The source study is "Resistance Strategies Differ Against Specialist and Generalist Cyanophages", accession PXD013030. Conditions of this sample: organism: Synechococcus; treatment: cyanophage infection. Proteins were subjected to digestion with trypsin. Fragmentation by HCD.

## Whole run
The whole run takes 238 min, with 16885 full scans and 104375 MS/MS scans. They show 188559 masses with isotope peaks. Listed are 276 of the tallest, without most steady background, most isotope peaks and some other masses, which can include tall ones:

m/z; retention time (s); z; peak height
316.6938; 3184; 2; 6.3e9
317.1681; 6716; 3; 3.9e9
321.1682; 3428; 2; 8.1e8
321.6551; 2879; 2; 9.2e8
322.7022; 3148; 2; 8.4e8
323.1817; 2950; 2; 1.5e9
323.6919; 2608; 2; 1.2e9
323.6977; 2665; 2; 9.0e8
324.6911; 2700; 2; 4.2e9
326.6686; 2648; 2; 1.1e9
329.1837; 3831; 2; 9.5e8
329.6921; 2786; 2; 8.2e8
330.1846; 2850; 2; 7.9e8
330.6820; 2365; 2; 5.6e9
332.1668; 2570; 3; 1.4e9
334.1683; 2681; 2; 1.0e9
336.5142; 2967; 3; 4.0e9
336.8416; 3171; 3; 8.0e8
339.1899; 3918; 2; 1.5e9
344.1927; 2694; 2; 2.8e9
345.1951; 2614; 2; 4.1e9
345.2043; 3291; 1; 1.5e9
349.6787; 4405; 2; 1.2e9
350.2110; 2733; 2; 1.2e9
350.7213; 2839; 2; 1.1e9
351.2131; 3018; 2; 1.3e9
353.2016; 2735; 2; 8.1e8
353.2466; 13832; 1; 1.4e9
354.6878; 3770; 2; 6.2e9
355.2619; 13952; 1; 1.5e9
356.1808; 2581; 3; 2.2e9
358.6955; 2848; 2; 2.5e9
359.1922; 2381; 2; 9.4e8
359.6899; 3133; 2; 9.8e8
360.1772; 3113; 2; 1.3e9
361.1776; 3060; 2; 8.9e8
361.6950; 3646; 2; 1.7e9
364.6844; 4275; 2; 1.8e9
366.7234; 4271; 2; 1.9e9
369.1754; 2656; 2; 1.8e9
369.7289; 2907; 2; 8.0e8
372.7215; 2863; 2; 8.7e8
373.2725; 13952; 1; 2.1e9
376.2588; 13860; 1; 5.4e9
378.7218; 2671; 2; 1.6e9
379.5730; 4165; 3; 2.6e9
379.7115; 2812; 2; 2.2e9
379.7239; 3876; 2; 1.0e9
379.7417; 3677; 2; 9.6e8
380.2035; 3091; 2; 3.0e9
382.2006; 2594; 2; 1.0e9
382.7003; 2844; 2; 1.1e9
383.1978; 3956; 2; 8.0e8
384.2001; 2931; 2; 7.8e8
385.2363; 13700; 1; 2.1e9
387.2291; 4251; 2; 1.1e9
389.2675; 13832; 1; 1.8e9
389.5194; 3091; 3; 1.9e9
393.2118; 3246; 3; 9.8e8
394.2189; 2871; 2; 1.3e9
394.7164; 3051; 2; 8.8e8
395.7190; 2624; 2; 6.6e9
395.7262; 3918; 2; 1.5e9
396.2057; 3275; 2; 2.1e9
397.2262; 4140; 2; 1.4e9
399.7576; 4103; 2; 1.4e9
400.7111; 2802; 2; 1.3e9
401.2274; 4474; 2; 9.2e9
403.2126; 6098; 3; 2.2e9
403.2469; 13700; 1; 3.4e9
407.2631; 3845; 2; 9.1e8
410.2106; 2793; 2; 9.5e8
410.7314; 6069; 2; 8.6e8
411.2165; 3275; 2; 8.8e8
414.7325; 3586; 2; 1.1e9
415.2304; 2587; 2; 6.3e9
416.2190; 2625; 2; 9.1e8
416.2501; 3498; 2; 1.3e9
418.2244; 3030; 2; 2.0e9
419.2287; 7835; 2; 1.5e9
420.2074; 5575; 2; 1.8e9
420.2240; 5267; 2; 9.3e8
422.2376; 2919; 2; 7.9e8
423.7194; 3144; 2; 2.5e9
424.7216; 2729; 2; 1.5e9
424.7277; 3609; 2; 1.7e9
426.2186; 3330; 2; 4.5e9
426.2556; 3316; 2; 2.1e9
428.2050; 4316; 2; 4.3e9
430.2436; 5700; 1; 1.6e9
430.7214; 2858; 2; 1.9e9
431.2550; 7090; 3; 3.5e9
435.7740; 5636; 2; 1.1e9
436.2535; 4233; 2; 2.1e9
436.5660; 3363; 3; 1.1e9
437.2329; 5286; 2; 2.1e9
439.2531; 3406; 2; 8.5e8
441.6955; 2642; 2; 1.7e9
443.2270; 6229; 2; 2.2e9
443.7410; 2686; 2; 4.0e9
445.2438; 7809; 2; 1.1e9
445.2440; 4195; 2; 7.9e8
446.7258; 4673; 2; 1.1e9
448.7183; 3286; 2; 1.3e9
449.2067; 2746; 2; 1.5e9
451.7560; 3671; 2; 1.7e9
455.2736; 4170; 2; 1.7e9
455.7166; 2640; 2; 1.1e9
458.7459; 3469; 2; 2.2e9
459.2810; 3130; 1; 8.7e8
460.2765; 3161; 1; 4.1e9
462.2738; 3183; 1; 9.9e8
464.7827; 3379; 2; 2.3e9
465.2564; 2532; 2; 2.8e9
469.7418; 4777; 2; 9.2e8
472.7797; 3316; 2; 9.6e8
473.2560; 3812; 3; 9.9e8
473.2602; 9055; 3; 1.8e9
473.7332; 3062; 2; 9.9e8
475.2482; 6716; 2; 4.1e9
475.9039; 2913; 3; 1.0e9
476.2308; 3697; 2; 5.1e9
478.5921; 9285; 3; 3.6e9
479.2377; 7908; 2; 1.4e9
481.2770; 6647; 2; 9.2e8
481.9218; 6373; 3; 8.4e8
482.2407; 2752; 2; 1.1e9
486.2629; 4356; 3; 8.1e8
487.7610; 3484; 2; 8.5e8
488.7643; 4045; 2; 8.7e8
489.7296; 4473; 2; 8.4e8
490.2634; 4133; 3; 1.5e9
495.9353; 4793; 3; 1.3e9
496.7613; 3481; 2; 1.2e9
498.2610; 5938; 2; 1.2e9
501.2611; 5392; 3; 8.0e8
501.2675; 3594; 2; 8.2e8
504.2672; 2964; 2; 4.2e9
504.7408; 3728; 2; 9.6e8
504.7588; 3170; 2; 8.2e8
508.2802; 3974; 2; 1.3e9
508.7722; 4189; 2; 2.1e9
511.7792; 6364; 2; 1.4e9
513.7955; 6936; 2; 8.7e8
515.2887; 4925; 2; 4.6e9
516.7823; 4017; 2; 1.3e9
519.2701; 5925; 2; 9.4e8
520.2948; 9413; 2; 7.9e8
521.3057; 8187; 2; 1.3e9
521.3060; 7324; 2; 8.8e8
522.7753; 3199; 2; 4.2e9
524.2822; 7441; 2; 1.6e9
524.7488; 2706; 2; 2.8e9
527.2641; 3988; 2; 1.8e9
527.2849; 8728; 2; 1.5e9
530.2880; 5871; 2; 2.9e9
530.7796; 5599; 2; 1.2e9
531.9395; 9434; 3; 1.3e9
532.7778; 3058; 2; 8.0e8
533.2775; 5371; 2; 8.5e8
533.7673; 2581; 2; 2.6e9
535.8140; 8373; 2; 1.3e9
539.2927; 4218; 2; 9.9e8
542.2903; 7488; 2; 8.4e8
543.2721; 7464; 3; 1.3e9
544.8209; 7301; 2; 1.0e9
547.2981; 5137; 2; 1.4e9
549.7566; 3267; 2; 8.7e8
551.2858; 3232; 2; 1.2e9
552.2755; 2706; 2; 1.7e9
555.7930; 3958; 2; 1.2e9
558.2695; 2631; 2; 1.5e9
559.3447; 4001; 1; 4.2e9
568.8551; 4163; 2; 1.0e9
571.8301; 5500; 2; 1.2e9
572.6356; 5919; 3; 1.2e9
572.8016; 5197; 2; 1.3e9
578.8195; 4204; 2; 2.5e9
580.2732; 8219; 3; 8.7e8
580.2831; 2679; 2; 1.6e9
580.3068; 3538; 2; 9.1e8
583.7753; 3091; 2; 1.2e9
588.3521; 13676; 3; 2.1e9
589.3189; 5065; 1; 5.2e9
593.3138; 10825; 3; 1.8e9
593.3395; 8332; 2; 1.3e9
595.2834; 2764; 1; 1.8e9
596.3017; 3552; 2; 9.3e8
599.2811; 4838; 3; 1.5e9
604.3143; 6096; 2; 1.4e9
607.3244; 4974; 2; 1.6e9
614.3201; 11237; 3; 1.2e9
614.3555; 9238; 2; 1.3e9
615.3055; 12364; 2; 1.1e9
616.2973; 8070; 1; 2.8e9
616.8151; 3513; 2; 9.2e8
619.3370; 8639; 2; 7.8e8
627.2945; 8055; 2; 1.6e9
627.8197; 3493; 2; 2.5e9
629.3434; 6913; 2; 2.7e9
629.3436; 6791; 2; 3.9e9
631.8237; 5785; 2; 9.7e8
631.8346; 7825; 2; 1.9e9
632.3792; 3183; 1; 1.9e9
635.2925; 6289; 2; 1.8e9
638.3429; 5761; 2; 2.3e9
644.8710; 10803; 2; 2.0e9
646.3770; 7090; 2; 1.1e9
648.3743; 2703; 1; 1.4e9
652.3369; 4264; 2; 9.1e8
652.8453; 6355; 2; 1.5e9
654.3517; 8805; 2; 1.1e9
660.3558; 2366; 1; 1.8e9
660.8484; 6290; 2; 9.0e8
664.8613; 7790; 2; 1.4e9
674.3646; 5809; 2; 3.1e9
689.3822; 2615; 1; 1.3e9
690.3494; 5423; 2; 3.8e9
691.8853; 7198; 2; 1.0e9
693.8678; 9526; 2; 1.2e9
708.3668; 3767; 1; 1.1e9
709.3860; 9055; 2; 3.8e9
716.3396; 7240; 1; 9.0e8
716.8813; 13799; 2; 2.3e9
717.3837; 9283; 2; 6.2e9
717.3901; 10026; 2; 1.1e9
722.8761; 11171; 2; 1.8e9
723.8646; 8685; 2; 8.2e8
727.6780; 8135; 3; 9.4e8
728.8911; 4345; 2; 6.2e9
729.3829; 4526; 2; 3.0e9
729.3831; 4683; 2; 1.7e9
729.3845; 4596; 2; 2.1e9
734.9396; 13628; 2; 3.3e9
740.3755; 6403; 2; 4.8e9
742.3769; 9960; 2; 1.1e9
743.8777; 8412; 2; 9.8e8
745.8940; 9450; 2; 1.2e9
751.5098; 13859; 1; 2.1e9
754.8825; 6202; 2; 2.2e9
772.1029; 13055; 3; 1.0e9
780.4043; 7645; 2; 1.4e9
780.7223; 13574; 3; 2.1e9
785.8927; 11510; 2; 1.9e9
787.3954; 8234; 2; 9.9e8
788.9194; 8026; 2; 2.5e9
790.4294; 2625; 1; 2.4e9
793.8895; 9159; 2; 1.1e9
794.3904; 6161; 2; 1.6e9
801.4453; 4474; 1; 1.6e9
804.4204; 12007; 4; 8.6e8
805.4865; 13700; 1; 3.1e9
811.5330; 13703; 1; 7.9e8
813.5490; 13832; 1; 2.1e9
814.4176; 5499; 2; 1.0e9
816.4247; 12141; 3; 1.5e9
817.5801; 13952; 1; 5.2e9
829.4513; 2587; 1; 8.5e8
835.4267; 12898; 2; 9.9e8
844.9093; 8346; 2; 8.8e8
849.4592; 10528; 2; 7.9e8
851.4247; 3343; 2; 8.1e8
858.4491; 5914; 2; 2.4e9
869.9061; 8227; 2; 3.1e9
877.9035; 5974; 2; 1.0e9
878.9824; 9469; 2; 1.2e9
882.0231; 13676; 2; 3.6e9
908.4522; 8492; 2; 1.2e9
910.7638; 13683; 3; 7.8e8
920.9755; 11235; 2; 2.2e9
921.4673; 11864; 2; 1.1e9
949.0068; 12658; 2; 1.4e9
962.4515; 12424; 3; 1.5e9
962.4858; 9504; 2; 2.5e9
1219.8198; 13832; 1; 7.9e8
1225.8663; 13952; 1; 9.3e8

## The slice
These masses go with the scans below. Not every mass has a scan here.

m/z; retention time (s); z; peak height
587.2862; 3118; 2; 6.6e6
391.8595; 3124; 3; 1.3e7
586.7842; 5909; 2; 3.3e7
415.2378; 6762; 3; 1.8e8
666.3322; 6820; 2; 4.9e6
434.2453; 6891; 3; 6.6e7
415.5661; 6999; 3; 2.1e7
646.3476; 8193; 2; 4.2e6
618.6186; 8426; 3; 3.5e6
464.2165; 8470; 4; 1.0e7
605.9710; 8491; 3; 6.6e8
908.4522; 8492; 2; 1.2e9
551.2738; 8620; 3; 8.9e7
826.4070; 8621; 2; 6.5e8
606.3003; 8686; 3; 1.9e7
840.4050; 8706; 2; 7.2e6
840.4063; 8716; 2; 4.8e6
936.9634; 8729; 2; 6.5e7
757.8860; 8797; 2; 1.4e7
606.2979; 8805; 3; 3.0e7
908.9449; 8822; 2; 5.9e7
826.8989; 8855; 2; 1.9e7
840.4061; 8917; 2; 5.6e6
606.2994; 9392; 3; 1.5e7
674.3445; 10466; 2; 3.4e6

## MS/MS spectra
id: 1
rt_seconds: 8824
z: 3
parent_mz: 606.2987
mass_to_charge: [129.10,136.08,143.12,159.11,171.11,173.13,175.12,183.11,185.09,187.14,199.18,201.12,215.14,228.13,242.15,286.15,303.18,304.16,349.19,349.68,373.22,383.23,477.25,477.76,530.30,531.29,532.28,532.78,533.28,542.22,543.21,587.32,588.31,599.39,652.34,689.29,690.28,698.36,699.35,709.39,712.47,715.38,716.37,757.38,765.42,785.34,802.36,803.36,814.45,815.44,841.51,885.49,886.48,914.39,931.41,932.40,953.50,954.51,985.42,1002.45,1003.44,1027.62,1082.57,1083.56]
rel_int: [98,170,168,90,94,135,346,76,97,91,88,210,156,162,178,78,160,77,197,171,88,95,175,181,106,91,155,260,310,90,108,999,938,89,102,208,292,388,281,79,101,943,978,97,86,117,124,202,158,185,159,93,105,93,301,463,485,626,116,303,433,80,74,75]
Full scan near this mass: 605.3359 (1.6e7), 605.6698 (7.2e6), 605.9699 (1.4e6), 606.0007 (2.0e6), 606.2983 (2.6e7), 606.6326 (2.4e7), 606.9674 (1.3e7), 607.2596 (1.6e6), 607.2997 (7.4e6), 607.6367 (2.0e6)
Fragment ions: y1 +R = 175.12 | y2 +Q = 303.18 | y4 +NI = 530.30 | y5 +G = 587.32 | y6 +Q = 715.38 | y7 +V = 814.45 | y8 +A = 885.49 | b6 = 690.28 | b7 +L = 803.36 | b8 +E = 932.40 | b9 +A = 1003.44 | y2-NH3 = 286.15 | y6-NH3 = 698.36 | y6-NH3++ = 349.68 | b7-H2O = 785.34 | b8-H2O = 914.39 | b9-H2O = 985.42 | a3 = 304.16 | PSQN[Deamidated]D internal = 543.21
Interpretation: FPSQN[Deamidated]DLEAVQGNIQR (confidence 0.30) / FPSQNDLEAVQGN[Deamidated]IQR (confidence 0.30) / FPSQ[Deamidated]NDLEAVQGNIQR (confidence 0.15) / FPSQNDLEAVQGNIQ[Deamidated]R (confidence 0.10)

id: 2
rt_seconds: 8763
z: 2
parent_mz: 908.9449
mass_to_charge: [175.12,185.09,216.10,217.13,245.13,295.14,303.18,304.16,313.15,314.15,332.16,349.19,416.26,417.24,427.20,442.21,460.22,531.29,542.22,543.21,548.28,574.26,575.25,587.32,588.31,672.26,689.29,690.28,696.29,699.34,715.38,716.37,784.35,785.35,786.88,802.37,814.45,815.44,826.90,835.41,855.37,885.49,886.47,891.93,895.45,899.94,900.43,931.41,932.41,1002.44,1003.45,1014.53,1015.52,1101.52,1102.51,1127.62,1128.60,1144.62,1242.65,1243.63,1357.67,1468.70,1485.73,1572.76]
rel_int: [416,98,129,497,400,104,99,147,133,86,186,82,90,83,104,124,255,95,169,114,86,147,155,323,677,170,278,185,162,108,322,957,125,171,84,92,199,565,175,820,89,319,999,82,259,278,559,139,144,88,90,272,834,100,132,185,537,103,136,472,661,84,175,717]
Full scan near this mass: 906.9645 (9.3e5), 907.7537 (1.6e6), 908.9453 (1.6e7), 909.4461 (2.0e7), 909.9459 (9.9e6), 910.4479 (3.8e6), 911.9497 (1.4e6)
Fragment ions: y1 +R = 175.12 | y2 +Q = 303.18 | y3 +I = 416.26 | y4 +N[Deamidated] = 531.29 | y5 +G = 588.31 | y6 +Q = 716.37 | y7 +V = 815.44 | y8 +A = 886.47 | y9 +E = 1015.52 | y10 +L = 1128.60 | y11 +D = 1243.63 | y12 +N = 1357.67 | y13 +Q = 1485.73 | y14 +S = 1572.76 | y14++ = 786.88 | y15++ +P = 835.41 | b2 +FP = 245.13 | b3 +S = 332.16 | b4 +Q = 460.22 | b5 +N = 574.26 | b6 +D = 689.29 | b7 +L = 802.37 | b8 +E = 931.41 | b10 +AV = 1101.52 | y6-NH3 = 699.34 | y13-NH3 = 1468.70 | y15-NH3++ = 826.90 | b3-H2O = 314.15 | b4-H2O = 442.21 | b6-NH3 = 672.26 | b7-NH3 = 785.35 | a2 = 217.13 | precursor-H2O++ = 899.94 | precursor-NH3++ = 900.43 | PS internal = 185.09 | SQ internal = 216.10 | PSQ-H2O internal = 295.14 | PSQ internal = 313.15 | PSQN internal = 427.20 | PSQND internal = 542.22
Interpretation: FPSQNDLEAVQGN[Deamidated]IQR (confidence 0.60) / FPSQNDLEAVQGNIQ[Deamidated]R (confidence 0.35)

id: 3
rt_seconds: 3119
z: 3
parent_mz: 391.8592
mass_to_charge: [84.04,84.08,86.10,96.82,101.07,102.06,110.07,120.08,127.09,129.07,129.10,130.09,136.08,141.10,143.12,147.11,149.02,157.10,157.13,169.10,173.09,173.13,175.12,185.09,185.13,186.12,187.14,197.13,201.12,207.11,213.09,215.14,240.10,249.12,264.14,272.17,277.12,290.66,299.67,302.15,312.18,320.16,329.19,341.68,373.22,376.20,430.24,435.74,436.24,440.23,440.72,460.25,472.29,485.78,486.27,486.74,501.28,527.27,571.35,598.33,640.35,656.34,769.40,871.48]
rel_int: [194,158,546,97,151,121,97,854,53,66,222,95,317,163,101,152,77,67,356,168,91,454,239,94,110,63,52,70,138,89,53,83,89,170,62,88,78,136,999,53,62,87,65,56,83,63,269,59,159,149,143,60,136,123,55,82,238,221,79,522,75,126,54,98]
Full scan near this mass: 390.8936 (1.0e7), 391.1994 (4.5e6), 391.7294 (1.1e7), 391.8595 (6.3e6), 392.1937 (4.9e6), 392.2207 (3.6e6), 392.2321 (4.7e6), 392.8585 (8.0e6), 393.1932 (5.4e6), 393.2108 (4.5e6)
Fragment ions: y1 +R = 175.12 | y2 +H = 312.18 | y4 +SQ = 527.27 | y4++ = 264.14 | y5 +I = 640.35 | y6 +E = 769.40 | b2 +FE = 277.12 | y6-H2O++ = 376.20 | y7-H2O++ = 440.23 | y7-NH3++ = 440.72 | a2 = 249.12 | immonium E-H2O = 84.04 | immonium L/I = 86.10 | immonium Q = 101.07 | immonium E = 102.06 | immonium H = 110.07 | immonium F = 120.08
Interpretation: FEQEISQHR (confidence 0.99)
Likely co-fragmented peptide: ALPATGPR [z=2] - b2 = 185.13 | y2 = 272.17 | y3 = 329.19 | y4 = 430.24 | y5 = 501.28 | y6 = 598.33

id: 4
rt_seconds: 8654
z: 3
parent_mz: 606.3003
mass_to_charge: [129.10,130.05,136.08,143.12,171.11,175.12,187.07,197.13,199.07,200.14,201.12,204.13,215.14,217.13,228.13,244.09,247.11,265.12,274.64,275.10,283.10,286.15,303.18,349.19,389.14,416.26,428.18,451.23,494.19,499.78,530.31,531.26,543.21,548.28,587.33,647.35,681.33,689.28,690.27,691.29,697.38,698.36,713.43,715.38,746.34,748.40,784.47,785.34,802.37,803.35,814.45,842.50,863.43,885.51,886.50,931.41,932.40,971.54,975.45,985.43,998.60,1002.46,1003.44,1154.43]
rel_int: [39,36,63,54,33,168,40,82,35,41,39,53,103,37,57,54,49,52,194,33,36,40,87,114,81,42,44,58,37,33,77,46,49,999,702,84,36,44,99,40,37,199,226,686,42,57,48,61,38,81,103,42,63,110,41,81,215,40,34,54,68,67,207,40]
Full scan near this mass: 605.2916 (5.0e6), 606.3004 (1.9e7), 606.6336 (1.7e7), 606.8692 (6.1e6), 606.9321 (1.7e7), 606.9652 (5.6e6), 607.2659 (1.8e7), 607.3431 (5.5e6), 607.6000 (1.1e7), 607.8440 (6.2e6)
Fragment ions: y1 +R = 175.12 | y2 +Q = 303.18 | y3 +I = 416.26 | y5 +GN = 587.33 | y6 +Q = 715.38 | y7 +V = 814.45 | b6 = 690.27 | b7 +L = 803.35 | b8 +E = 932.40 | b9 +A = 1003.44 | y2-NH3 = 286.15 | y6-NH3 = 698.36 | b7-H2O = 785.34 | b9-H2O = 985.43 | a2 = 217.13 | a9 = 975.45 | AV-CO internal = 143.12 | AV internal = 171.11 | VQ-CO internal = 200.14 | VQ internal = 228.13 | QN[Deamidated] internal = 244.09 | PSQN[Deamidated] internal = 428.18 | PSQN[Deamidated]D internal = 543.21
Interpretation: FPSQN[Deamidated]DLEAVQGNIQR (confidence 0.65) / FPSQ[Deamidated]NDLEAVQGNIQR (confidence 0.30)

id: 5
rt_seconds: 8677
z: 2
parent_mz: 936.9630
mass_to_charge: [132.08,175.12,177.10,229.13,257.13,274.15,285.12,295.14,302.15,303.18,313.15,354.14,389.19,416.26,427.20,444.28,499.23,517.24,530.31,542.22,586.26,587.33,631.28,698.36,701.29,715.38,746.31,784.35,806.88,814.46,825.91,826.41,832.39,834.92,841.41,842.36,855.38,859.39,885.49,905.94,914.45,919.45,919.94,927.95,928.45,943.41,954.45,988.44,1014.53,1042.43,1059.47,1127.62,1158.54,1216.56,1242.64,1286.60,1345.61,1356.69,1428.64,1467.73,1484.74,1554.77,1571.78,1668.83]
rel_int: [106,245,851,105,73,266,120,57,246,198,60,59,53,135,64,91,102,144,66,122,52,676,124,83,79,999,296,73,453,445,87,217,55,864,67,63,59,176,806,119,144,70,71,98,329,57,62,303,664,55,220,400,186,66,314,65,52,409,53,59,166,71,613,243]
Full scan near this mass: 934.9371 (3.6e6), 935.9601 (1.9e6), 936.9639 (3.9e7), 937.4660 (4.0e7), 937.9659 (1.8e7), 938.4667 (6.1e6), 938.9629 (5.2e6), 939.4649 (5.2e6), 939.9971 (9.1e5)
Fragment ions: y1 +R = 175.12 | y2 +Q = 303.18 | y3 +I = 416.26 | y4 +N = 530.31 | y5 +G = 587.33 | y6 +Q = 715.38 | y7 +V = 814.46 | y8 +A = 885.49 | y9 +E = 1014.53 | y10 +L = 1127.62 | y11 +D = 1242.64 | y12 +N = 1356.69 | y13 +Q = 1484.74 | y14 +S = 1571.78 | y15 +P = 1668.83 | y15++ = 834.92 | b2 +[Carbamidomethyl]-FP = 302.15 | b4 +SQ = 517.24 | b5 +N = 631.28 | b6 +D = 746.31 | b7 +L = 859.39 | b8 +E = 988.44 | b9 +A = 1059.47 | b10 +V = 1158.54 | b11 +Q = 1286.60 | y6-NH3 = 698.36 | y13-NH3 = 1467.73 | y15-H2O++ = 825.91 | y15-NH3++ = 826.41 | b4-H2O = 499.23 | b7-NH3 = 842.36 | a1 = 177.10 | a2 = 274.15 | precursor-H2O++ = 927.95 | precursor-NH3++ = 928.45 | PSQ-H2O internal = 295.14 | PSQ internal = 313.15 | PSQN internal = 427.20 | PSQND internal = 542.22
Interpretation: [Carbamidomethyl]-FPSQNDLEAVQGNIQR (confidence 0.60)

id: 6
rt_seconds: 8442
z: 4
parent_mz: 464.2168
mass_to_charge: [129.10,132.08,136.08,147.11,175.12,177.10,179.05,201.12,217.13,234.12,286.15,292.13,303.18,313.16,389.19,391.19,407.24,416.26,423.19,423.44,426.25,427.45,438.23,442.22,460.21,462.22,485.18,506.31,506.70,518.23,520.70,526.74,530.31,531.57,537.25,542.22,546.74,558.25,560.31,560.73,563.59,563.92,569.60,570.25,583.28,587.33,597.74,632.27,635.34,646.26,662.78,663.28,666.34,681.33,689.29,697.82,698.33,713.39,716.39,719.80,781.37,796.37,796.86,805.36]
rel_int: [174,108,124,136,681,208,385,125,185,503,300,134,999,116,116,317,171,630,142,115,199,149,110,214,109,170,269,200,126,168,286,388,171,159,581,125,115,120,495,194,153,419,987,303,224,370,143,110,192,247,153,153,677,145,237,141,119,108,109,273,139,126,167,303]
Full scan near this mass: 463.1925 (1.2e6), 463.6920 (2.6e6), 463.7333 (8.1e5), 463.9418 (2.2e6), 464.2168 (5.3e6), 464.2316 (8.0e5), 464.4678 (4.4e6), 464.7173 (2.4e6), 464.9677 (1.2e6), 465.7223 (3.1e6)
Fragment ions: y1 +R = 175.12 | y2 +Q = 303.18 | y3 +I = 416.26 | y4 +N = 530.31 | y5 +G = 587.33 | y9++ = 526.74 | y10++ +L = 583.28 | y12++ +ND = 697.82 | y14++ +SQ = 805.36 | y15++++ +P = 427.45 | b6 = 689.29 | y2-NH3 = 286.15 | y9-NH3++ = 518.23 | y14-H2O++ = 796.37 | y14-NH3++ = 796.86 | a2 = 217.13 | PSQND internal = 542.22
Interpretation: FPSQNDLEAVQGNIQR and a calcium ion in place of two protons (+37.947 Da), position not fixed by the fragments (confidence 0.90)

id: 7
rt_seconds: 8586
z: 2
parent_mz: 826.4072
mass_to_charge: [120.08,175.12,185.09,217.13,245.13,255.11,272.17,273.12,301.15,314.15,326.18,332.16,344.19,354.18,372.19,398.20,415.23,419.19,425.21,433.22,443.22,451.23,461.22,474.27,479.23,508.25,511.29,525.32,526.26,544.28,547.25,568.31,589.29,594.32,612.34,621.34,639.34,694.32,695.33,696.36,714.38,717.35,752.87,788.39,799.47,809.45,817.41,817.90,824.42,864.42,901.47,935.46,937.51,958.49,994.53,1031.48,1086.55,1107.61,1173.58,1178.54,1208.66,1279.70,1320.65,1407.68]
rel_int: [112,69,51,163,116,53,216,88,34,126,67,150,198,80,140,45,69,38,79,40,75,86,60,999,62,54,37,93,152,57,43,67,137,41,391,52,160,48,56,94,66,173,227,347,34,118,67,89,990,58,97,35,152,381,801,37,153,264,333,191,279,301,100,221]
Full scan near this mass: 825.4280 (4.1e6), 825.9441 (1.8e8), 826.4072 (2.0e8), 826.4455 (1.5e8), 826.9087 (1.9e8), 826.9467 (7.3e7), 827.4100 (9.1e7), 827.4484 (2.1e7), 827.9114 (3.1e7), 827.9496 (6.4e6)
Fragment ions: y1 +R = 175.12 | y4 +PTT = 474.27 | y5 +D = 589.29 | y6 +Q = 717.35 | y7 +A = 788.39 | y8 +L = 901.47 | y9 +G = 958.49 | y10 +Q = 1086.55 | y11 +S = 1173.58 | y12 +F = 1320.65 | y13 +S = 1407.68 | y14++ +P = 752.87 | b2 +FP = 245.13 | b3 +S = 332.16 | b4 +F = 479.23 | b6 +SQ = 694.32 | b8 +GL = 864.42 | b9 +A = 935.46 | b11 +QD = 1178.54 | b3-H2O = 314.15 | b4-H2O = 461.22 | a2 = 217.13 | a4 = 451.23 | precursor-H2O++ = 817.41 | precursor-NH3++ = 817.90 | PS internal = 185.09 | PSFS internal = 419.19 | PSFSQ internal = 547.25 | immonium F = 120.08
Interpretation: FPSFSQGLAQDPTTR (confidence 0.99)
Likely co-fragmented peptide: AGSGVATLGLPDSPGVPR [z=2] - y2 = 272.17 | b4 = 273.12 | b5 = 372.19 | b6 = 443.22 | y5 = 525.32 | y6 = 612.34 | b9 = 714.38 | y8 = 824.42 | y9 = 937.51 | y10 = 994.53 | y11 = 1107.61 | y12 = 1208.66 | y13 = 1279.70

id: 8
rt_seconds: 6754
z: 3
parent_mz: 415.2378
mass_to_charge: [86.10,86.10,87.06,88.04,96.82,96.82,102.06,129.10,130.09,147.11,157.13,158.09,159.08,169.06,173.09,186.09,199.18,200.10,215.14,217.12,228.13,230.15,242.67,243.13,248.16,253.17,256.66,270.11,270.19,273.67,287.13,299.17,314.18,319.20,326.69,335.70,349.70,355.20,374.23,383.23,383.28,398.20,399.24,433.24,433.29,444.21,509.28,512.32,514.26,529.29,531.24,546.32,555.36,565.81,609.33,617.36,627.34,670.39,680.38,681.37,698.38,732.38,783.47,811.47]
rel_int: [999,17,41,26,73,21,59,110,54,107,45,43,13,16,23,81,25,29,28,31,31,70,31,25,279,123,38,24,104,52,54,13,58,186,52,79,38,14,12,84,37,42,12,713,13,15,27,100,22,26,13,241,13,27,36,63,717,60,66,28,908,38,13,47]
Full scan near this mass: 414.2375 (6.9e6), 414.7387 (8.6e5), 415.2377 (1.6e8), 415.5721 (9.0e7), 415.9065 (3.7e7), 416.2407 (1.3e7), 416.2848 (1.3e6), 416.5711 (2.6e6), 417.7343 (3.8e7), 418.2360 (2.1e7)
Fragment ions: y1 +K = 147.11 | y2 +T = 248.16 | y3 +A = 319.20 | y4 +N = 433.24 | y4++ = 217.12 | y5 +I = 546.32 | y5++ = 273.67 | y6 +A = 617.36 | y7 +D = 732.38 | y10++ +RLE = 565.81 | b2 +LR = 270.19 | b3 +L = 383.28 | b4 +E = 512.32 | b4++ = 256.66 | b5 +D = 627.34 | b5++ = 314.18 | b6 +A = 698.38 | b6++ = 349.70 | b7 +I = 811.47 | y1-H2O = 129.10 | y1-NH3 = 130.09 | y2-H2O = 230.15 | b2-NH3 = 253.17 | b5-H2O = 609.33 | b6-H2O = 680.38 | a6 = 670.39 | a7 = 783.47 | NA-CO internal = 158.09 | AT internal = 173.09 | NA internal = 186.09 | LE-CO internal = 215.14 | IN internal = 228.13 | LE internal = 243.13 | NAT internal = 287.13 | AIN internal = 299.17 | RLE internal = 399.24 | RLED internal = 514.26 | immonium L/I = 86.10 | immonium N = 87.06 | immonium D = 88.04 | immonium E = 102.06
Interpretation: LRLEDAINATK (confidence 0.75) / LRIEDALNATK (confidence 0.20)

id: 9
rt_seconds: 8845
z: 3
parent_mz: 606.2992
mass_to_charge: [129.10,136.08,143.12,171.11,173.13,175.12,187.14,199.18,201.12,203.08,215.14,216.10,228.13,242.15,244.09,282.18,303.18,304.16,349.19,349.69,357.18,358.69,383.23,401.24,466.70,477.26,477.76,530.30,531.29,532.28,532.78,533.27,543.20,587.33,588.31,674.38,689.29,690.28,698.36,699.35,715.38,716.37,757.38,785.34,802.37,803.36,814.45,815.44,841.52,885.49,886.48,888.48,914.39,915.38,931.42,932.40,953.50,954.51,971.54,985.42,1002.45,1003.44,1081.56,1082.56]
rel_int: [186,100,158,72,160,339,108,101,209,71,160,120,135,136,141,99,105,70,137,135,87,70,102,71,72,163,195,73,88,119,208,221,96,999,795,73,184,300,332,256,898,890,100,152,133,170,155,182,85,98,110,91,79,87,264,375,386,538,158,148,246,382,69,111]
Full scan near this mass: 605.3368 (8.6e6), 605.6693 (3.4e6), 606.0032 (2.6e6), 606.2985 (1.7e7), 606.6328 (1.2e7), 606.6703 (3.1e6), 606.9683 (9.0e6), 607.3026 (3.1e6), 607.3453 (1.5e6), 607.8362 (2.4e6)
Fragment ions: y1 +R = 175.12 | y2 +Q[Deamidated] = 304.16 | y4 +NI = 531.29 | y5 +G = 588.31 | y6 +Q = 716.37 | y6++ = 358.69 | y7 +V = 815.44 | y8 +A = 886.48 | b6 = 689.29 | b7 +L = 802.37 | b8 +E = 931.42 | b9 +A = 1002.45 | y6-NH3 = 699.35 | b7-NH3 = 785.34 | b8-NH3 = 914.39 | b9-NH3 = 985.42 | NIQ[Deamidated] internal = 357.18
Interpretation: FPSQNDLEAVQGNIQ[Deamidated]R (confidence 0.50) / FPSQNDLEAVQGN[Deamidated]IQR (confidence 0.40)

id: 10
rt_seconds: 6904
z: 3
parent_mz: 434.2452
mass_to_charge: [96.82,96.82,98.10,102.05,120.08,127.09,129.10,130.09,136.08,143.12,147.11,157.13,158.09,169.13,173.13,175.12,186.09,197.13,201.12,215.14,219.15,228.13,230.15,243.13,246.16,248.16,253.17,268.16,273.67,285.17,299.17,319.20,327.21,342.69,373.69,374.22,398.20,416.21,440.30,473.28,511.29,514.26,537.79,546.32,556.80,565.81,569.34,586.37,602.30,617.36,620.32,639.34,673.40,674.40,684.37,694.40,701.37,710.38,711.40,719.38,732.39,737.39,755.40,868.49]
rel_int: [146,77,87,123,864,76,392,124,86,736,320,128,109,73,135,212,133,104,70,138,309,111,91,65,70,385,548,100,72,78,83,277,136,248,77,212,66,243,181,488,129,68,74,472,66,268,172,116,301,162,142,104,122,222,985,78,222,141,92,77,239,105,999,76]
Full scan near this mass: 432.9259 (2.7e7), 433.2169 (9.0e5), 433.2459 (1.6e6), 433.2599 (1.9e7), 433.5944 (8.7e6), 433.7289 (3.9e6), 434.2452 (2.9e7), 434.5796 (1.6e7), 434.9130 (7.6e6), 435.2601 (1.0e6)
Fragment ions: y1 +K = 147.11 | y2 +T = 248.16 | y3 +A = 319.20 | y5 +IN = 546.32 | y5++ = 273.67 | y6 +A = 617.36 | y7 +D = 732.39 | y10++ +RLE = 565.81 | b2 +[Carbamidomethyl]-LR = 327.21 | b3 +L = 440.30 | b4 +E = 569.34 | b4++ = 285.17 | b5 +D = 684.37 | b5++ = 342.69 | b6 +A = 755.40 | b7 +I = 868.49 | y1-H2O = 129.10 | y1-NH3 = 130.09 | y2-H2O = 230.15 | y4-NH3 = 416.21 | y10-H2O++ = 556.80 | b6-H2O = 737.39 | a1 = 143.12 | NA-CO internal = 158.09 | NA internal = 186.09 | LE-CO internal = 215.14 | IN internal = 228.13 | LE internal = 243.13 | AIN internal = 299.17 | RLED internal = 514.26 | immonium E = 102.05
Interpretation: [Carbamidomethyl]-LRLEDAINATK (confidence 0.80) / [Carbamidomethyl]-LRIEDALNATK (confidence 0.05)

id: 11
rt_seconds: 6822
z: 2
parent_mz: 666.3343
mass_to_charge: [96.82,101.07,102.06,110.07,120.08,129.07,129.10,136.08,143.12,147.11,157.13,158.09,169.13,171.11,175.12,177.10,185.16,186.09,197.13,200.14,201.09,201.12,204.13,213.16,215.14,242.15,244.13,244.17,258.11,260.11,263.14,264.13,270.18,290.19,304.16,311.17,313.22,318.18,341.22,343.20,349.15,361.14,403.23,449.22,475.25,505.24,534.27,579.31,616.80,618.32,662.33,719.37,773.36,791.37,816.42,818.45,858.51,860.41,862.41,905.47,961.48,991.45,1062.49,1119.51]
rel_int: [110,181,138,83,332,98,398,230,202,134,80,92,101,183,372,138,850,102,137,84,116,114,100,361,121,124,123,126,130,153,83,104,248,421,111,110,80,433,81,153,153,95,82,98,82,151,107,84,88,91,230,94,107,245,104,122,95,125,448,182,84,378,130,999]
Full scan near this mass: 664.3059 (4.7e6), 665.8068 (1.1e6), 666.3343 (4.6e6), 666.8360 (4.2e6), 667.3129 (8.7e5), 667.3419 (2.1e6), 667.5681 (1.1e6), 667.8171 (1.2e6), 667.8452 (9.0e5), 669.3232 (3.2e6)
Fragment ions: y1 +R = 175.12 | y2 +E = 304.16 | y3 +V = 403.23 | y4 +M = 534.27 | y5 +Q = 662.33 | y6 +E = 791.37 | y7 +A = 862.41 | y8 +E = 991.45 | y9 +A = 1062.49 | y10 +G = 1119.51 | y11++ +L = 616.80 | b2 +VL = 213.16 | b3 +G = 270.18 | b4 +A = 341.22 | y1-NH3 = 158.09 | y6-H2O = 773.36 | a2 = 185.16 | a4 = 313.22 | GA internal = 129.07 | LG-CO internal = 143.12 | LG internal = 171.11 | AE internal = 201.09 | LGA internal = 242.15 | EQ internal = 258.11 | QM internal = 260.11 | immonium Q = 101.07 | immonium E = 102.06
Interpretation: VLGAEAEQMVER (confidence 0.99)

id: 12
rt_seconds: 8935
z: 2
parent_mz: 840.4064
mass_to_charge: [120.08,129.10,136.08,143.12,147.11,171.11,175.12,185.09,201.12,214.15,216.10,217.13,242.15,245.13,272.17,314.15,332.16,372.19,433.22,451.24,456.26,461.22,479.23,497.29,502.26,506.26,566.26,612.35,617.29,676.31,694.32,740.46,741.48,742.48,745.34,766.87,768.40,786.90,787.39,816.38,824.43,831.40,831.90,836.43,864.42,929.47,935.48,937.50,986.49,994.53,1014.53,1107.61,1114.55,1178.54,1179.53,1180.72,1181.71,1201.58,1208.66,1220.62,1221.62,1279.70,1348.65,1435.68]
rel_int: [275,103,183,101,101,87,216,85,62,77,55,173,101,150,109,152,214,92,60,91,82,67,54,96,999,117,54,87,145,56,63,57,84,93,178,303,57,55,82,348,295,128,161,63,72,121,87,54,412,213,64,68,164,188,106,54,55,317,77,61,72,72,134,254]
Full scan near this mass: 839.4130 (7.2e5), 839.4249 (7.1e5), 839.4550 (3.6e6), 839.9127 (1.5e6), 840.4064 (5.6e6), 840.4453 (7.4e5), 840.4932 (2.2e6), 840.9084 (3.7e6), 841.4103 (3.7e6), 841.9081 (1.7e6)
Fragment ions: y1 +R = 175.12 | y4 +PT[Formyl]T = 502.26 | y5 +D = 617.29 | y6 +Q = 745.34 | y7 +A = 816.38 | y8 +L = 929.47 | y9 +G = 986.49 | y10 +Q = 1114.55 | y11 +S = 1201.58 | y12 +F = 1348.65 | y13 +S = 1435.68 | y14++ +P = 766.87 | b2 +FP = 245.13 | b3 +S = 332.16 | b4 +F = 479.23 | b5 +S = 566.26 | b6 +Q = 694.32 | b8 +GL = 864.42 | b11 +AQD = 1178.54 | b3-H2O = 314.15 | b4-H2O = 461.22 | b6-H2O = 676.31 | a2 = 217.13 | a4 = 451.24 | a8 = 836.43 | precursor-H2O++ = 831.40 | precursor-NH3++ = 831.90 | GL-CO internal = 143.12 | GL internal = 171.11 | PS internal = 185.09 | SQ internal = 216.10 | GLA internal = 242.15 | immonium F = 120.08
Interpretation: FPSFSQGLAQDPT[Formyl]TR (confidence 0.45) / FPSFSQGLAQDPTT[Formyl]R (confidence 0.45)

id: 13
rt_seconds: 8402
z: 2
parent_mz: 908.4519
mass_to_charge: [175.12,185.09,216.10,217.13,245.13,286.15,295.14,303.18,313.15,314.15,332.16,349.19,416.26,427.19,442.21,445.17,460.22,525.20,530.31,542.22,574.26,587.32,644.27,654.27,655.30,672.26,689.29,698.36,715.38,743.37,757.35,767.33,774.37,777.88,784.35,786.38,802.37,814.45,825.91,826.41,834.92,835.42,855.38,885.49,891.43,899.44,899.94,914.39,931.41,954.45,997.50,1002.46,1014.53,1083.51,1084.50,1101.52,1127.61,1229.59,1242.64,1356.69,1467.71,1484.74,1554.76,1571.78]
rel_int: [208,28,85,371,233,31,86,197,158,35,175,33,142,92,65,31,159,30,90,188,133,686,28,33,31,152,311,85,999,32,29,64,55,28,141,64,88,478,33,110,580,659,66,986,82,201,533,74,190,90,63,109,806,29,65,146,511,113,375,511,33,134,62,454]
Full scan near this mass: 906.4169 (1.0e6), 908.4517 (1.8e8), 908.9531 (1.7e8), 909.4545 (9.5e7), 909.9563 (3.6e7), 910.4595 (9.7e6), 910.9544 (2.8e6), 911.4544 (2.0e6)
Compared with scan 6, the neutral mass is about 37.95 Da lighter. Shared peaks include scan 6's b6, y1, y2, y3, y4 and y5.
Fragment ions: y1 +R = 175.12 | y2 +Q = 303.18 | y3 +I = 416.26 | y4 +N = 530.31 | y5 +G = 587.32 | y6 +Q = 715.38 | y7 +V = 814.45 | y8 +A = 885.49 | y9 +E = 1014.53 | y10 +L = 1127.61 | y11 +D = 1242.64 | y12 +N = 1356.69 | y13 +Q = 1484.74 | y14 +S = 1571.78 | y15++ +P = 834.92 | b2 +FP = 245.13 | b3 +S = 332.16 | b4 +Q = 460.22 | b5 +N = 574.26 | b6 +D = 689.29 | b7 +L = 802.37 | b8 +E = 931.41 | b9 +A = 1002.46 | b10 +V = 1101.52 | b11 +Q = 1229.59 | y2-NH3 = 286.15 | y6-NH3 = 698.36 | y9-NH3 = 997.50 | y13-NH3 = 1467.71 | y14-NH3 = 1554.76 | y14-NH3++ = 777.88 | y15-H2O++ = 825.91 | y15-NH3++ = 826.41 | b3-H2O = 314.15 | b4-H2O = 442.21 | b6-NH3 = 672.26 | b7-H2O = 784.35 | b8-NH3 = 914.39 | b10-H2O = 1083.51 | b10-NH3 = 1084.50 | a2 = 217.13 | a7 = 774.37 | precursor-H2O++ = 899.44 | precursor-NH3++ = 899.94 | PS internal = 185.09 | SQ internal = 216.10 | PSQ-H2O internal = 295.14 | PSQ internal = 313.15 | PSQN internal = 427.19 | SQND internal = 445.17 | PSQND internal = 542.22 | PSQNDL internal = 655.30 | y15++ iso1 = 835.42
Interpretation: FPSQNDLEAVQGNIQR (confidence 0.99)

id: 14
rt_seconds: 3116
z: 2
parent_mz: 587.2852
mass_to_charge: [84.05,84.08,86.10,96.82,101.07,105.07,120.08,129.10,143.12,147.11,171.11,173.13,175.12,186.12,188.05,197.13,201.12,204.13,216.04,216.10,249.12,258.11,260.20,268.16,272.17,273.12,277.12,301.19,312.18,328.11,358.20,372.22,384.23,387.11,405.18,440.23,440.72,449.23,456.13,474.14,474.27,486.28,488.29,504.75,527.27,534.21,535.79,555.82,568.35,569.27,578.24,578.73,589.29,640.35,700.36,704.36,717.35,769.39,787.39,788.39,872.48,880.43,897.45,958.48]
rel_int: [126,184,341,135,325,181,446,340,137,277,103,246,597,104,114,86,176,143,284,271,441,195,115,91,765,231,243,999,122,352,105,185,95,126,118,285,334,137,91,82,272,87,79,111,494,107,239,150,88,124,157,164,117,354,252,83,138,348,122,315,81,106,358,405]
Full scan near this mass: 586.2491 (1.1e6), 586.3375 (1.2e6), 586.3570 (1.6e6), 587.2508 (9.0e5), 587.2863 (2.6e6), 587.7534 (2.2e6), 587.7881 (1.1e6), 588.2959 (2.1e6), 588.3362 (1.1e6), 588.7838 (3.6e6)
The same neutral mass as scan 3, at another charge and at about the same time. Shared peaks include that scan's b2, y1, y2, y4, y5 and y6.
Fragment ions: y1 +R = 175.12 | y2 +H = 312.18 | y4 +SQ = 527.27 | y5 +I = 640.35 | y6 +E = 769.39 | y7 +Q = 897.45 | y7++ = 449.23 | b2 +FE = 277.12 | b3 +Q = 405.18 | y7-NH3 = 880.43 | y7-H2O++ = 440.23 | y7-NH3++ = 440.72 | y8-H2O++ = 504.75 | a2 = 249.12 | immonium E-H2O = 84.05 | immonium L/I = 86.10 | immonium Q = 101.07 | immonium F = 120.08
Interpretation: FEQEISQHR (confidence 0.99)

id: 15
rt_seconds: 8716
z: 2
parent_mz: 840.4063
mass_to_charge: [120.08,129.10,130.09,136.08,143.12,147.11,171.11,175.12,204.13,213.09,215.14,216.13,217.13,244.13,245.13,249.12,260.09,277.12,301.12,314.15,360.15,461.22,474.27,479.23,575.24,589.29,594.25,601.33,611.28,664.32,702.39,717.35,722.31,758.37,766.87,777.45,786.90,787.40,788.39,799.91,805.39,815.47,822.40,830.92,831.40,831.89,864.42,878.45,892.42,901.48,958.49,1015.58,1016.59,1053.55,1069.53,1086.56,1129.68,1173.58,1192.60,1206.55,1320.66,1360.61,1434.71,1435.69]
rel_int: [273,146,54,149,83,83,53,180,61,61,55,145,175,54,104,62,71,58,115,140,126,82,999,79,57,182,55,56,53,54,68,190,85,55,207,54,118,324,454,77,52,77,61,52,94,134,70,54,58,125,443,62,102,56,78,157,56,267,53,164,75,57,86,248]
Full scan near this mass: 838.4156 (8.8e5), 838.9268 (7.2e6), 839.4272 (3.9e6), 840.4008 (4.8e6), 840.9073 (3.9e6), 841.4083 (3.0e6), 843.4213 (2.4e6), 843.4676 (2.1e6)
Against scan 7, the neutral mass is about 28.00 Da heavier. Shared peaks include that scan's y5, y6, y7, y8, y9, y10, y11 and y12. Moved by the same mass: that scan's b3 to 360.15, b6 to 722.31, b8 to 892.42, b11 to 1206.55, y13 to 1435.69.
Fragment ions: y1 +R = 175.12 | y4 +PTT = 474.27 | y5 +D = 589.29 | y6 +Q = 717.35 | y7 +A = 788.39 | y8 +L = 901.48 | y9 +G = 958.49 | y10 +Q = 1086.56 | y11 +S = 1173.58 | y12 +F = 1320.66 | y13 +S[Formyl] = 1435.69 | y14++ +P = 766.87 | b2 +FP = 245.13 | b3 +S[Formyl] = 360.15 | b5 +FS = 594.25 | b6 +Q = 722.31 | b8 +GL = 892.42 | b11 +AQD = 1206.55 | y10-NH3 = 1069.53 | y14-NH3++ = 758.37 | a2 = 217.13 | a8 = 864.42 | precursor-H2O++ = 831.40 | precursor-NH3++ = 831.89 | GL-CO internal = 143.12 | GL internal = 171.11 | PS[Formyl] internal = 213.09 | immonium F = 120.08
Interpretation: FPS[Formyl]FSQGLAQDPTTR (confidence 0.85)

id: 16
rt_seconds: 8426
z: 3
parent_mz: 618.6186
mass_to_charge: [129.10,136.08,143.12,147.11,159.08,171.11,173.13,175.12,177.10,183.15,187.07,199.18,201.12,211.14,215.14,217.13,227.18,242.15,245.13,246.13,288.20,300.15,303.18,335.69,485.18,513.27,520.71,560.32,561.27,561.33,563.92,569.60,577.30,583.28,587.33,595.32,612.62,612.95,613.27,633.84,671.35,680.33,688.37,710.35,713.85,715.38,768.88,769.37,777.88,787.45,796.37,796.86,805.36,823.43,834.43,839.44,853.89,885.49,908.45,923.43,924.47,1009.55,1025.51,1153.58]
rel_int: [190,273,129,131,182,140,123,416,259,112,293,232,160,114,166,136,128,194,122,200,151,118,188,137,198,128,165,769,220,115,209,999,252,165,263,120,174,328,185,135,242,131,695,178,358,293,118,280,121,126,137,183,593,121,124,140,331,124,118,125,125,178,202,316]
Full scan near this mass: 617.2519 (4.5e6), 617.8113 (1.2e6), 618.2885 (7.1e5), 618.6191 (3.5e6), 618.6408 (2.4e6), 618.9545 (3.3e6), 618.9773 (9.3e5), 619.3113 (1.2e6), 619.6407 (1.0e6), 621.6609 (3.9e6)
Fragment ions: y1 +R = 175.12 | y2 +Q = 303.18 | y5 +GNI = 587.33 | y6 +Q = 715.38 | y8 +AV = 885.49 | y14++ = 805.36 | y15++ +P = 853.89 | y15+++ = 569.60 | b2 +FP = 245.13 | y14-H2O++ = 796.37 | y14-NH3++ = 796.86 | a2 = 217.13 | precursor-H2O+++ = 612.62 | precursor-NH3+++ = 612.95 | EAV internal = 300.15
Interpretation: FPSQNDLEAVQGNIQR with a calcium ion in place of two protons (+37.947 Da); the site is not settled (confidence 0.40)

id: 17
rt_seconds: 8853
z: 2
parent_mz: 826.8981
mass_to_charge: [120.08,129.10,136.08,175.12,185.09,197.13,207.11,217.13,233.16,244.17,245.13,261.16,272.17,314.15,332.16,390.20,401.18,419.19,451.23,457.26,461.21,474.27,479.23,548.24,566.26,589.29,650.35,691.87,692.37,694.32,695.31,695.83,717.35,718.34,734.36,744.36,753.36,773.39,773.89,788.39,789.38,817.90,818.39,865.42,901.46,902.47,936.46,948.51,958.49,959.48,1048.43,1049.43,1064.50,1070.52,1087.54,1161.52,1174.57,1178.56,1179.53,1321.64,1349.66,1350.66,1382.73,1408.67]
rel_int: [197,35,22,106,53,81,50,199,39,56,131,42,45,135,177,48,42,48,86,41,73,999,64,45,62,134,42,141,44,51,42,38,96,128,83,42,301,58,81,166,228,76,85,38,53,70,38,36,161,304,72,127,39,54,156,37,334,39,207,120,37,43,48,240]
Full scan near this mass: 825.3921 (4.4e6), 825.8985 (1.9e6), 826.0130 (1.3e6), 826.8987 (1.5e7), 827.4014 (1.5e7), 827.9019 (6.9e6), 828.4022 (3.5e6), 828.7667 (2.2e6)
Compared with scan 7, this peptide measures about 0.98 Da heavier. Recurring here: scan 7's b2, b3, b4, b6, y1, y4 and y5. Shifted by that mass: scan 7's b11 to 1179.53, y6 to 718.34, y7 to 789.38, y8 to 902.47, y9 to 959.48.
Fragment ions: y1 +R = 175.12 | y4 +PTT = 474.27 | y5 +D = 589.29 | y6 +Q[Deamidated] = 718.34 | y7 +A = 789.38 | y8 +L = 902.47 | y9 +G = 959.48 | y10 +Q = 1087.54 | y11 +S = 1174.57 | y12 +F = 1321.64 | y13 +S = 1408.67 | y14++ +P = 753.36 | b2 +FP = 245.13 | b3 +S = 332.16 | b4 +F = 479.23 | b5 +S = 566.26 | b6 +Q = 694.32 | b10 = 1064.50 | b11 +D = 1179.53 | y10-NH3 = 1070.52 | y13-H2O++ = 695.83 | y14-H2O++ = 744.36 | b3-H2O = 314.15 | b4-H2O = 461.21 | b5-H2O = 548.24 | b11-H2O = 1161.52 | a2 = 217.13 | a4 = 451.23 | precursor-H2O++ = 817.90 | precursor-NH3++ = 818.39 | PS internal = 185.09 | PSFS internal = 419.19 | immonium F = 120.08
Interpretation: FPSFSQGLAQ[Deamidated]DPTTR (confidence 0.50) / FPSFSQ[Deamidated]GLAQDPTTR (confidence 0.35)

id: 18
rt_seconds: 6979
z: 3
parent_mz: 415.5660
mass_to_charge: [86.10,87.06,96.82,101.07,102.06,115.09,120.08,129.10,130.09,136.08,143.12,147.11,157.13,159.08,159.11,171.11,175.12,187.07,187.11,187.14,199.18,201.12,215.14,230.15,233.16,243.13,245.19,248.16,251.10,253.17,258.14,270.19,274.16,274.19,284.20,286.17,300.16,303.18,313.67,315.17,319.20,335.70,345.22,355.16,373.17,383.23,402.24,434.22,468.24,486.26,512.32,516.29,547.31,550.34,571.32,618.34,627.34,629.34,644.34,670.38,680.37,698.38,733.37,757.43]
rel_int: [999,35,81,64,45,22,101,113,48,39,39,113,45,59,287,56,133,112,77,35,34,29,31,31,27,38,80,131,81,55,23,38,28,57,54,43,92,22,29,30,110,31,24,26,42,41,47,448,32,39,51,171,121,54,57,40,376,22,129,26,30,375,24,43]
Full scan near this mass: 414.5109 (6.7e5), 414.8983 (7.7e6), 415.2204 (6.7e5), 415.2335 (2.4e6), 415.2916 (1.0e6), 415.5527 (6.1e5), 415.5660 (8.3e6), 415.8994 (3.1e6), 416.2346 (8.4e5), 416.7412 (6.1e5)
Fragment ions: y1 +K = 147.11 | y2 +T = 248.16 | y3 +A = 319.20 | y4 +N[Deamidated] = 434.22 | y5 +I = 547.31 | y5++ = 274.16 | y6 +A = 618.34 | y7 +D = 733.37 | b2 +LR = 270.19 | b4 +LE = 512.32 | b5 +D = 627.34 | b6 +A = 698.38 | y1-H2O = 129.10 | y1-NH3 = 130.09 | y2-H2O = 230.15 | b2-NH3 = 253.17 | b6-H2O = 680.37 | a6 = 670.38 | DA-CO internal = 159.08 | DA internal = 187.07 | LE-CO internal = 215.14 | LE internal = 243.13 | DAI internal = 300.16 | immonium L/I = 86.10 | immonium E = 102.06
Interpretation: LRLEDAIN[Deamidated]ATK (confidence 0.90) / LRIEDALN[Deamidated]ATK (confidence 0.10)

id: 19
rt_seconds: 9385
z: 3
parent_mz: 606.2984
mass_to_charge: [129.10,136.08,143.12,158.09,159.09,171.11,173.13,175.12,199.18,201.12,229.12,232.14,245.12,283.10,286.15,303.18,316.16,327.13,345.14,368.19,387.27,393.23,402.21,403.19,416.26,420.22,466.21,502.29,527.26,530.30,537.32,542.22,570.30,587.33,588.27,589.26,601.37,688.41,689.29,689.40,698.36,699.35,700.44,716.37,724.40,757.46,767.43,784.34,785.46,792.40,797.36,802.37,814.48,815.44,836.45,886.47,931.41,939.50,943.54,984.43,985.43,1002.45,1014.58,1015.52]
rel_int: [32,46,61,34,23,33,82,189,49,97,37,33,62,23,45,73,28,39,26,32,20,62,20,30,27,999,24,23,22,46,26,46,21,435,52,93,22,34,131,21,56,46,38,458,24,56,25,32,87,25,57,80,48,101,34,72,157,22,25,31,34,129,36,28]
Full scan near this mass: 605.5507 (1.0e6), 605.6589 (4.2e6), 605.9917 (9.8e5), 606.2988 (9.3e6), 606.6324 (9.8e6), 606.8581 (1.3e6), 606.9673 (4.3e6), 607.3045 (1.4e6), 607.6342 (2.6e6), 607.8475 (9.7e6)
Against scan 13, this peptide measures about 0.98 Da heavier. The peaks in common include that scan's b7, b8, b9, y1, y2, y3, y4 and y5. Shifted by that mass: scan 13's y6 to 716.37, y7 to 815.44, y8 to 886.47, y9 to 1015.52.
Fragment ions: y1 +R = 175.12 | y2 +Q = 303.18 | y3 +I = 416.26 | y4 +N = 530.30 | y5 +G = 587.33 | y6 +Q[Deamidated] = 716.37 | y7 +V = 815.44 | y8 +A = 886.47 | y9 +E = 1015.52 | b6 = 689.29 | b7 +L = 802.37 | b8 +E = 931.41 | b9 +A = 1002.45 | y1-NH3 = 158.09 | y2-NH3 = 286.15 | y5-NH3 = 570.30 | y6-NH3 = 699.35 | b9-H2O = 984.43 | b9-NH3 = 985.43 | AV-CO internal = 143.12 | AV internal = 171.11 | DL-CO internal = 201.12 | DL internal = 229.12 | PSQND internal = 542.22
Interpretation: FPSQNDLEAVQ[Deamidated]GNIQR (confidence 0.99)

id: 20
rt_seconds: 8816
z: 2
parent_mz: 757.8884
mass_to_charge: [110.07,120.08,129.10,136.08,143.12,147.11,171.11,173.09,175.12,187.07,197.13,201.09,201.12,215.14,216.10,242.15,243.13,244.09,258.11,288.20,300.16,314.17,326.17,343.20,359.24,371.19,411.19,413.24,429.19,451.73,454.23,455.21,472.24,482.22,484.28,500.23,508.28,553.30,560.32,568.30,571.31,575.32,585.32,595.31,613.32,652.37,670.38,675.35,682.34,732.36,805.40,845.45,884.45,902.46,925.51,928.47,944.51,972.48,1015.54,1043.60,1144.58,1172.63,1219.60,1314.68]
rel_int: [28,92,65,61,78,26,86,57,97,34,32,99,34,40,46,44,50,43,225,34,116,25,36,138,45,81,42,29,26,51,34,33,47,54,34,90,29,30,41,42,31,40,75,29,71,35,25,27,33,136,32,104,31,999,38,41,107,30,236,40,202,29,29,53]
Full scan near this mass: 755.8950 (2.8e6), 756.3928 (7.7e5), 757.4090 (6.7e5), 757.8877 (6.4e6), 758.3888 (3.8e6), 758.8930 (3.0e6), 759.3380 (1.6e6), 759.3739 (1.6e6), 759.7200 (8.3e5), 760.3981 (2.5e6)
Fragment ions: y1 +R = 175.12 | y2 +L = 288.20 | y3 +A = 359.24 | y5 +TD = 575.32 | y7 +TE = 805.40 | y8 +P = 902.46 | y8++ = 451.73 | y9 +L = 1015.54 | y9++ = 508.28 | y10 +E = 1144.58 | y12 +GL = 1314.68 | b2 +AE = 201.09 | b3 +G = 258.11 | b4 +L = 371.19 | b5 +E = 500.23 | b6 +L = 613.32 | y8-H2O = 884.45 | b5-H2O = 482.22 | b6-H2O = 595.31 | a2 = 173.09 | a6 = 585.32 | GL-CO internal = 143.12 | GL internal = 171.11 | EG internal = 187.07 | LE-CO internal = 215.14 | LE internal = 243.13 | EGL internal = 300.16 | GLEL internal = 413.24
Interpretation: AEGLELPTETDALR (confidence 0.99)
Likely co-fragmented peptide: GALTEVVIGDGNTLR [z=2] - b3 = 242.15 | b4 = 343.20 | b5 = 472.24 | y5 = 560.32 | b7 = 670.38 | y7 = 732.36 | y8 = 845.45 | y9 = 944.51 | y11 = 1172.63

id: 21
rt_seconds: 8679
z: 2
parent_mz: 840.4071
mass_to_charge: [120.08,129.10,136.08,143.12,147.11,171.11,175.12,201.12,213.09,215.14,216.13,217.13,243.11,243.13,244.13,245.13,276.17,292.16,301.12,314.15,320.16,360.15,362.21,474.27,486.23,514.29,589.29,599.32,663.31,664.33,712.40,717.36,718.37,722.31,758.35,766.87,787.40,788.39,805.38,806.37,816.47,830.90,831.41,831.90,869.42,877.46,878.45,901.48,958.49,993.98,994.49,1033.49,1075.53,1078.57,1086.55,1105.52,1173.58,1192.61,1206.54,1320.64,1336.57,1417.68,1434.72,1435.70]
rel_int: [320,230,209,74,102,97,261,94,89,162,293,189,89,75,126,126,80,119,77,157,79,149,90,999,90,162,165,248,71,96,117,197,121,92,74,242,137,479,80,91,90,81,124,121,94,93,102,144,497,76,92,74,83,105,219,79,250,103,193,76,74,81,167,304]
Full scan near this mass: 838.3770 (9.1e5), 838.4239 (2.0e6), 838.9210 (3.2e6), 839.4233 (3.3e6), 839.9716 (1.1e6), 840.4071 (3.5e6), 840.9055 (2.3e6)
Same precursor as scan 15. Shared peaks include that scan's y7, y8, y9, y10, y11, y12, y13 and y14++.
Fragment ions: y1 +R = 175.12 | y2 +T = 276.17 | y4 +PT = 474.27 | y5 +D = 589.29 | y6 +Q = 717.36 | y7 +A = 788.39 | y8 +L = 901.48 | y9 +G = 958.49 | y10 +Q = 1086.55 | y11 +S = 1173.58 | y12 +F = 1320.64 | y13 +S[Formyl] = 1435.70 | y14++ +P = 766.87 | b2 +FP = 245.13 | b3 +S[Formyl] = 360.15 | b6 +FSQ = 722.31 | b11 = 1206.54 | y13-H2O = 1417.68 | y14-NH3++ = 758.35 | a2 = 217.13 | precursor-H2O++ = 831.41 | precursor-NH3++ = 831.90 | GL-CO internal = 143.12 | GL internal = 171.11 | PS[Formyl] internal = 213.09 | immonium F = 120.08
Interpretation: FPS[Formyl]FSQGLAQDPTTR (confidence 0.90)

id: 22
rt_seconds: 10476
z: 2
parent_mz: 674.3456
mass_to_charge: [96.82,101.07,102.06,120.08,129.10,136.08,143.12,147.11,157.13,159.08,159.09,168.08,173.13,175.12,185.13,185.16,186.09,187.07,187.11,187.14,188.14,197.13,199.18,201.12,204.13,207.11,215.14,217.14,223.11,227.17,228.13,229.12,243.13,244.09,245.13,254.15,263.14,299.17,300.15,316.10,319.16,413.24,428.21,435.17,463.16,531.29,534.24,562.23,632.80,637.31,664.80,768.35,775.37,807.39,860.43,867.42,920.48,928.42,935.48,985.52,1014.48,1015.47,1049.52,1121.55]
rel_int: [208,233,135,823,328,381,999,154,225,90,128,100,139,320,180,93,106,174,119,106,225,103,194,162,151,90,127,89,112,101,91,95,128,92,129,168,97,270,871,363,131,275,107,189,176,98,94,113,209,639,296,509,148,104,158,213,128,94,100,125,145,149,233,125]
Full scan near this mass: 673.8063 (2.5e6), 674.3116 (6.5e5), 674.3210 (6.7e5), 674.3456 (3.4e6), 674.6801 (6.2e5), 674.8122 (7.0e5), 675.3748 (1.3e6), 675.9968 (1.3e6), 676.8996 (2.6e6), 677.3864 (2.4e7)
Fragment ions: y1 +K = 147.11 | y2 +G = 204.13 | y3 +D = 319.16 | y7 = 807.39 | y8 +L = 920.48 | y9 +E = 1049.52 | b2 +[Carbamidomethyl]-LQ = 299.17 | b3 +E = 428.21 | y1-H2O = 129.10 | y2-NH3 = 187.11 | y9-CH4SO = 985.52 | a1 = 143.12 | immonium Q = 101.07 | immonium E = 102.06
Interpretation: [Carbamidomethyl]-LQELM[Oxidation]DLLDGK (confidence 0.75)

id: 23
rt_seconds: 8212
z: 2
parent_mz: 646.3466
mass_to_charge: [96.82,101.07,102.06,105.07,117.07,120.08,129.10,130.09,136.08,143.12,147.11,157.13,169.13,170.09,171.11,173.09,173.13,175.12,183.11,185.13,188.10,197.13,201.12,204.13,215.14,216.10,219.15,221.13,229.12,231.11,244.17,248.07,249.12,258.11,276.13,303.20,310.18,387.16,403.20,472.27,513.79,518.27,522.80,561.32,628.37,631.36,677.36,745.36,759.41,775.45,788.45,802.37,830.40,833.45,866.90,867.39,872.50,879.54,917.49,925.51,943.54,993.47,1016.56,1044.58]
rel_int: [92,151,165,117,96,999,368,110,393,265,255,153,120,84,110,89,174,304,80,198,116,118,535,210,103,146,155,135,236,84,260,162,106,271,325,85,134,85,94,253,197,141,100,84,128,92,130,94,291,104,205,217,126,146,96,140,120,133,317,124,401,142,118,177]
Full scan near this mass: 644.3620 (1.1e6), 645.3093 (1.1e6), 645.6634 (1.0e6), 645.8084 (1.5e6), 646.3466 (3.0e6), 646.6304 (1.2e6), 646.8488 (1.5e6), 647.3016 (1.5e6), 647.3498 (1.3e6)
Fragment ions: y1 +K = 147.11 | y2 +G = 204.13 | y3 +V = 303.20 | y8 = 788.45 | y9 +E = 917.49 | y10 +V = 1016.56 | b3 +GAF = 276.13 | y1-H2O = 129.10 | y1-NH3 = 130.09 | a2 = 101.07 | immonium E = 102.06 | immonium F = 120.08
Interpretation: GAFVESGDILVGK (confidence 0.99)

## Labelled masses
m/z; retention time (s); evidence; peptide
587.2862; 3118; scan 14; FEQEISQHR
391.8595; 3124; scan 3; FEQEISQHR
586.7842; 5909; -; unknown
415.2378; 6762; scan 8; LRLEDAINATK (I or L uncertain)
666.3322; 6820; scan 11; VLGAEAEQMVER
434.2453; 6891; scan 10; [Carbamidomethyl]-LRLEDAINATK (I or L uncertain)
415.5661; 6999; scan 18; LRLEDAIN[Deamidated]ATK
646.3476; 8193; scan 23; GAFVESGDILVGK
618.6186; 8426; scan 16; FPSQNDLEAVQGNIQR with a calcium ion in place of two protons (+37.947 Da); the site is not settled (only a guess)
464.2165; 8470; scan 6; FPSQNDLEAVQGNIQR, carrying a calcium ion in place of two protons (+37.947 Da) at an undetermined site
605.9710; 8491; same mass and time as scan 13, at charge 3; FPSQNDLEAVQGNIQR
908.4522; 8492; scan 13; FPSQNDLEAVQGNIQR
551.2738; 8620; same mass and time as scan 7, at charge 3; FPSFSQGLAQDPTTR
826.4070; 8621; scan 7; FPSFSQGLAQDPTTR
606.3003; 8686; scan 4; FPSQN[Deamidated]DLEAVQGNIQR (site uncertain)
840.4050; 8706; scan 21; FPS[Formyl]FSQGLAQDPTTR
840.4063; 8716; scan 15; FPS[Formyl]FSQGLAQDPTTR
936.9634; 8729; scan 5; [Carbamidomethyl]-FPSQNDLEAVQGNIQR (uncertain)
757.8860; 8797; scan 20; AEGLELPTETDALR
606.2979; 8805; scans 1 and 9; FPSQNDLEAVQGNIQ[Deamidated]R (site uncertain)
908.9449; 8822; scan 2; FPSQNDLEAVQGN[Deamidated]IQR (site uncertain)
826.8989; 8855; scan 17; FPSFSQGLAQ[Deamidated]DPTTR (site uncertain)
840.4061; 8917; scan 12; FPSFSQGLAQDPT[Formyl]TR (site uncertain)
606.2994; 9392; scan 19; FPSQNDLEAVQ[Deamidated]GNIQR
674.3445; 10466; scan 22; [Carbamidomethyl]-LQELM[Oxidation]DLLDGK (uncertain)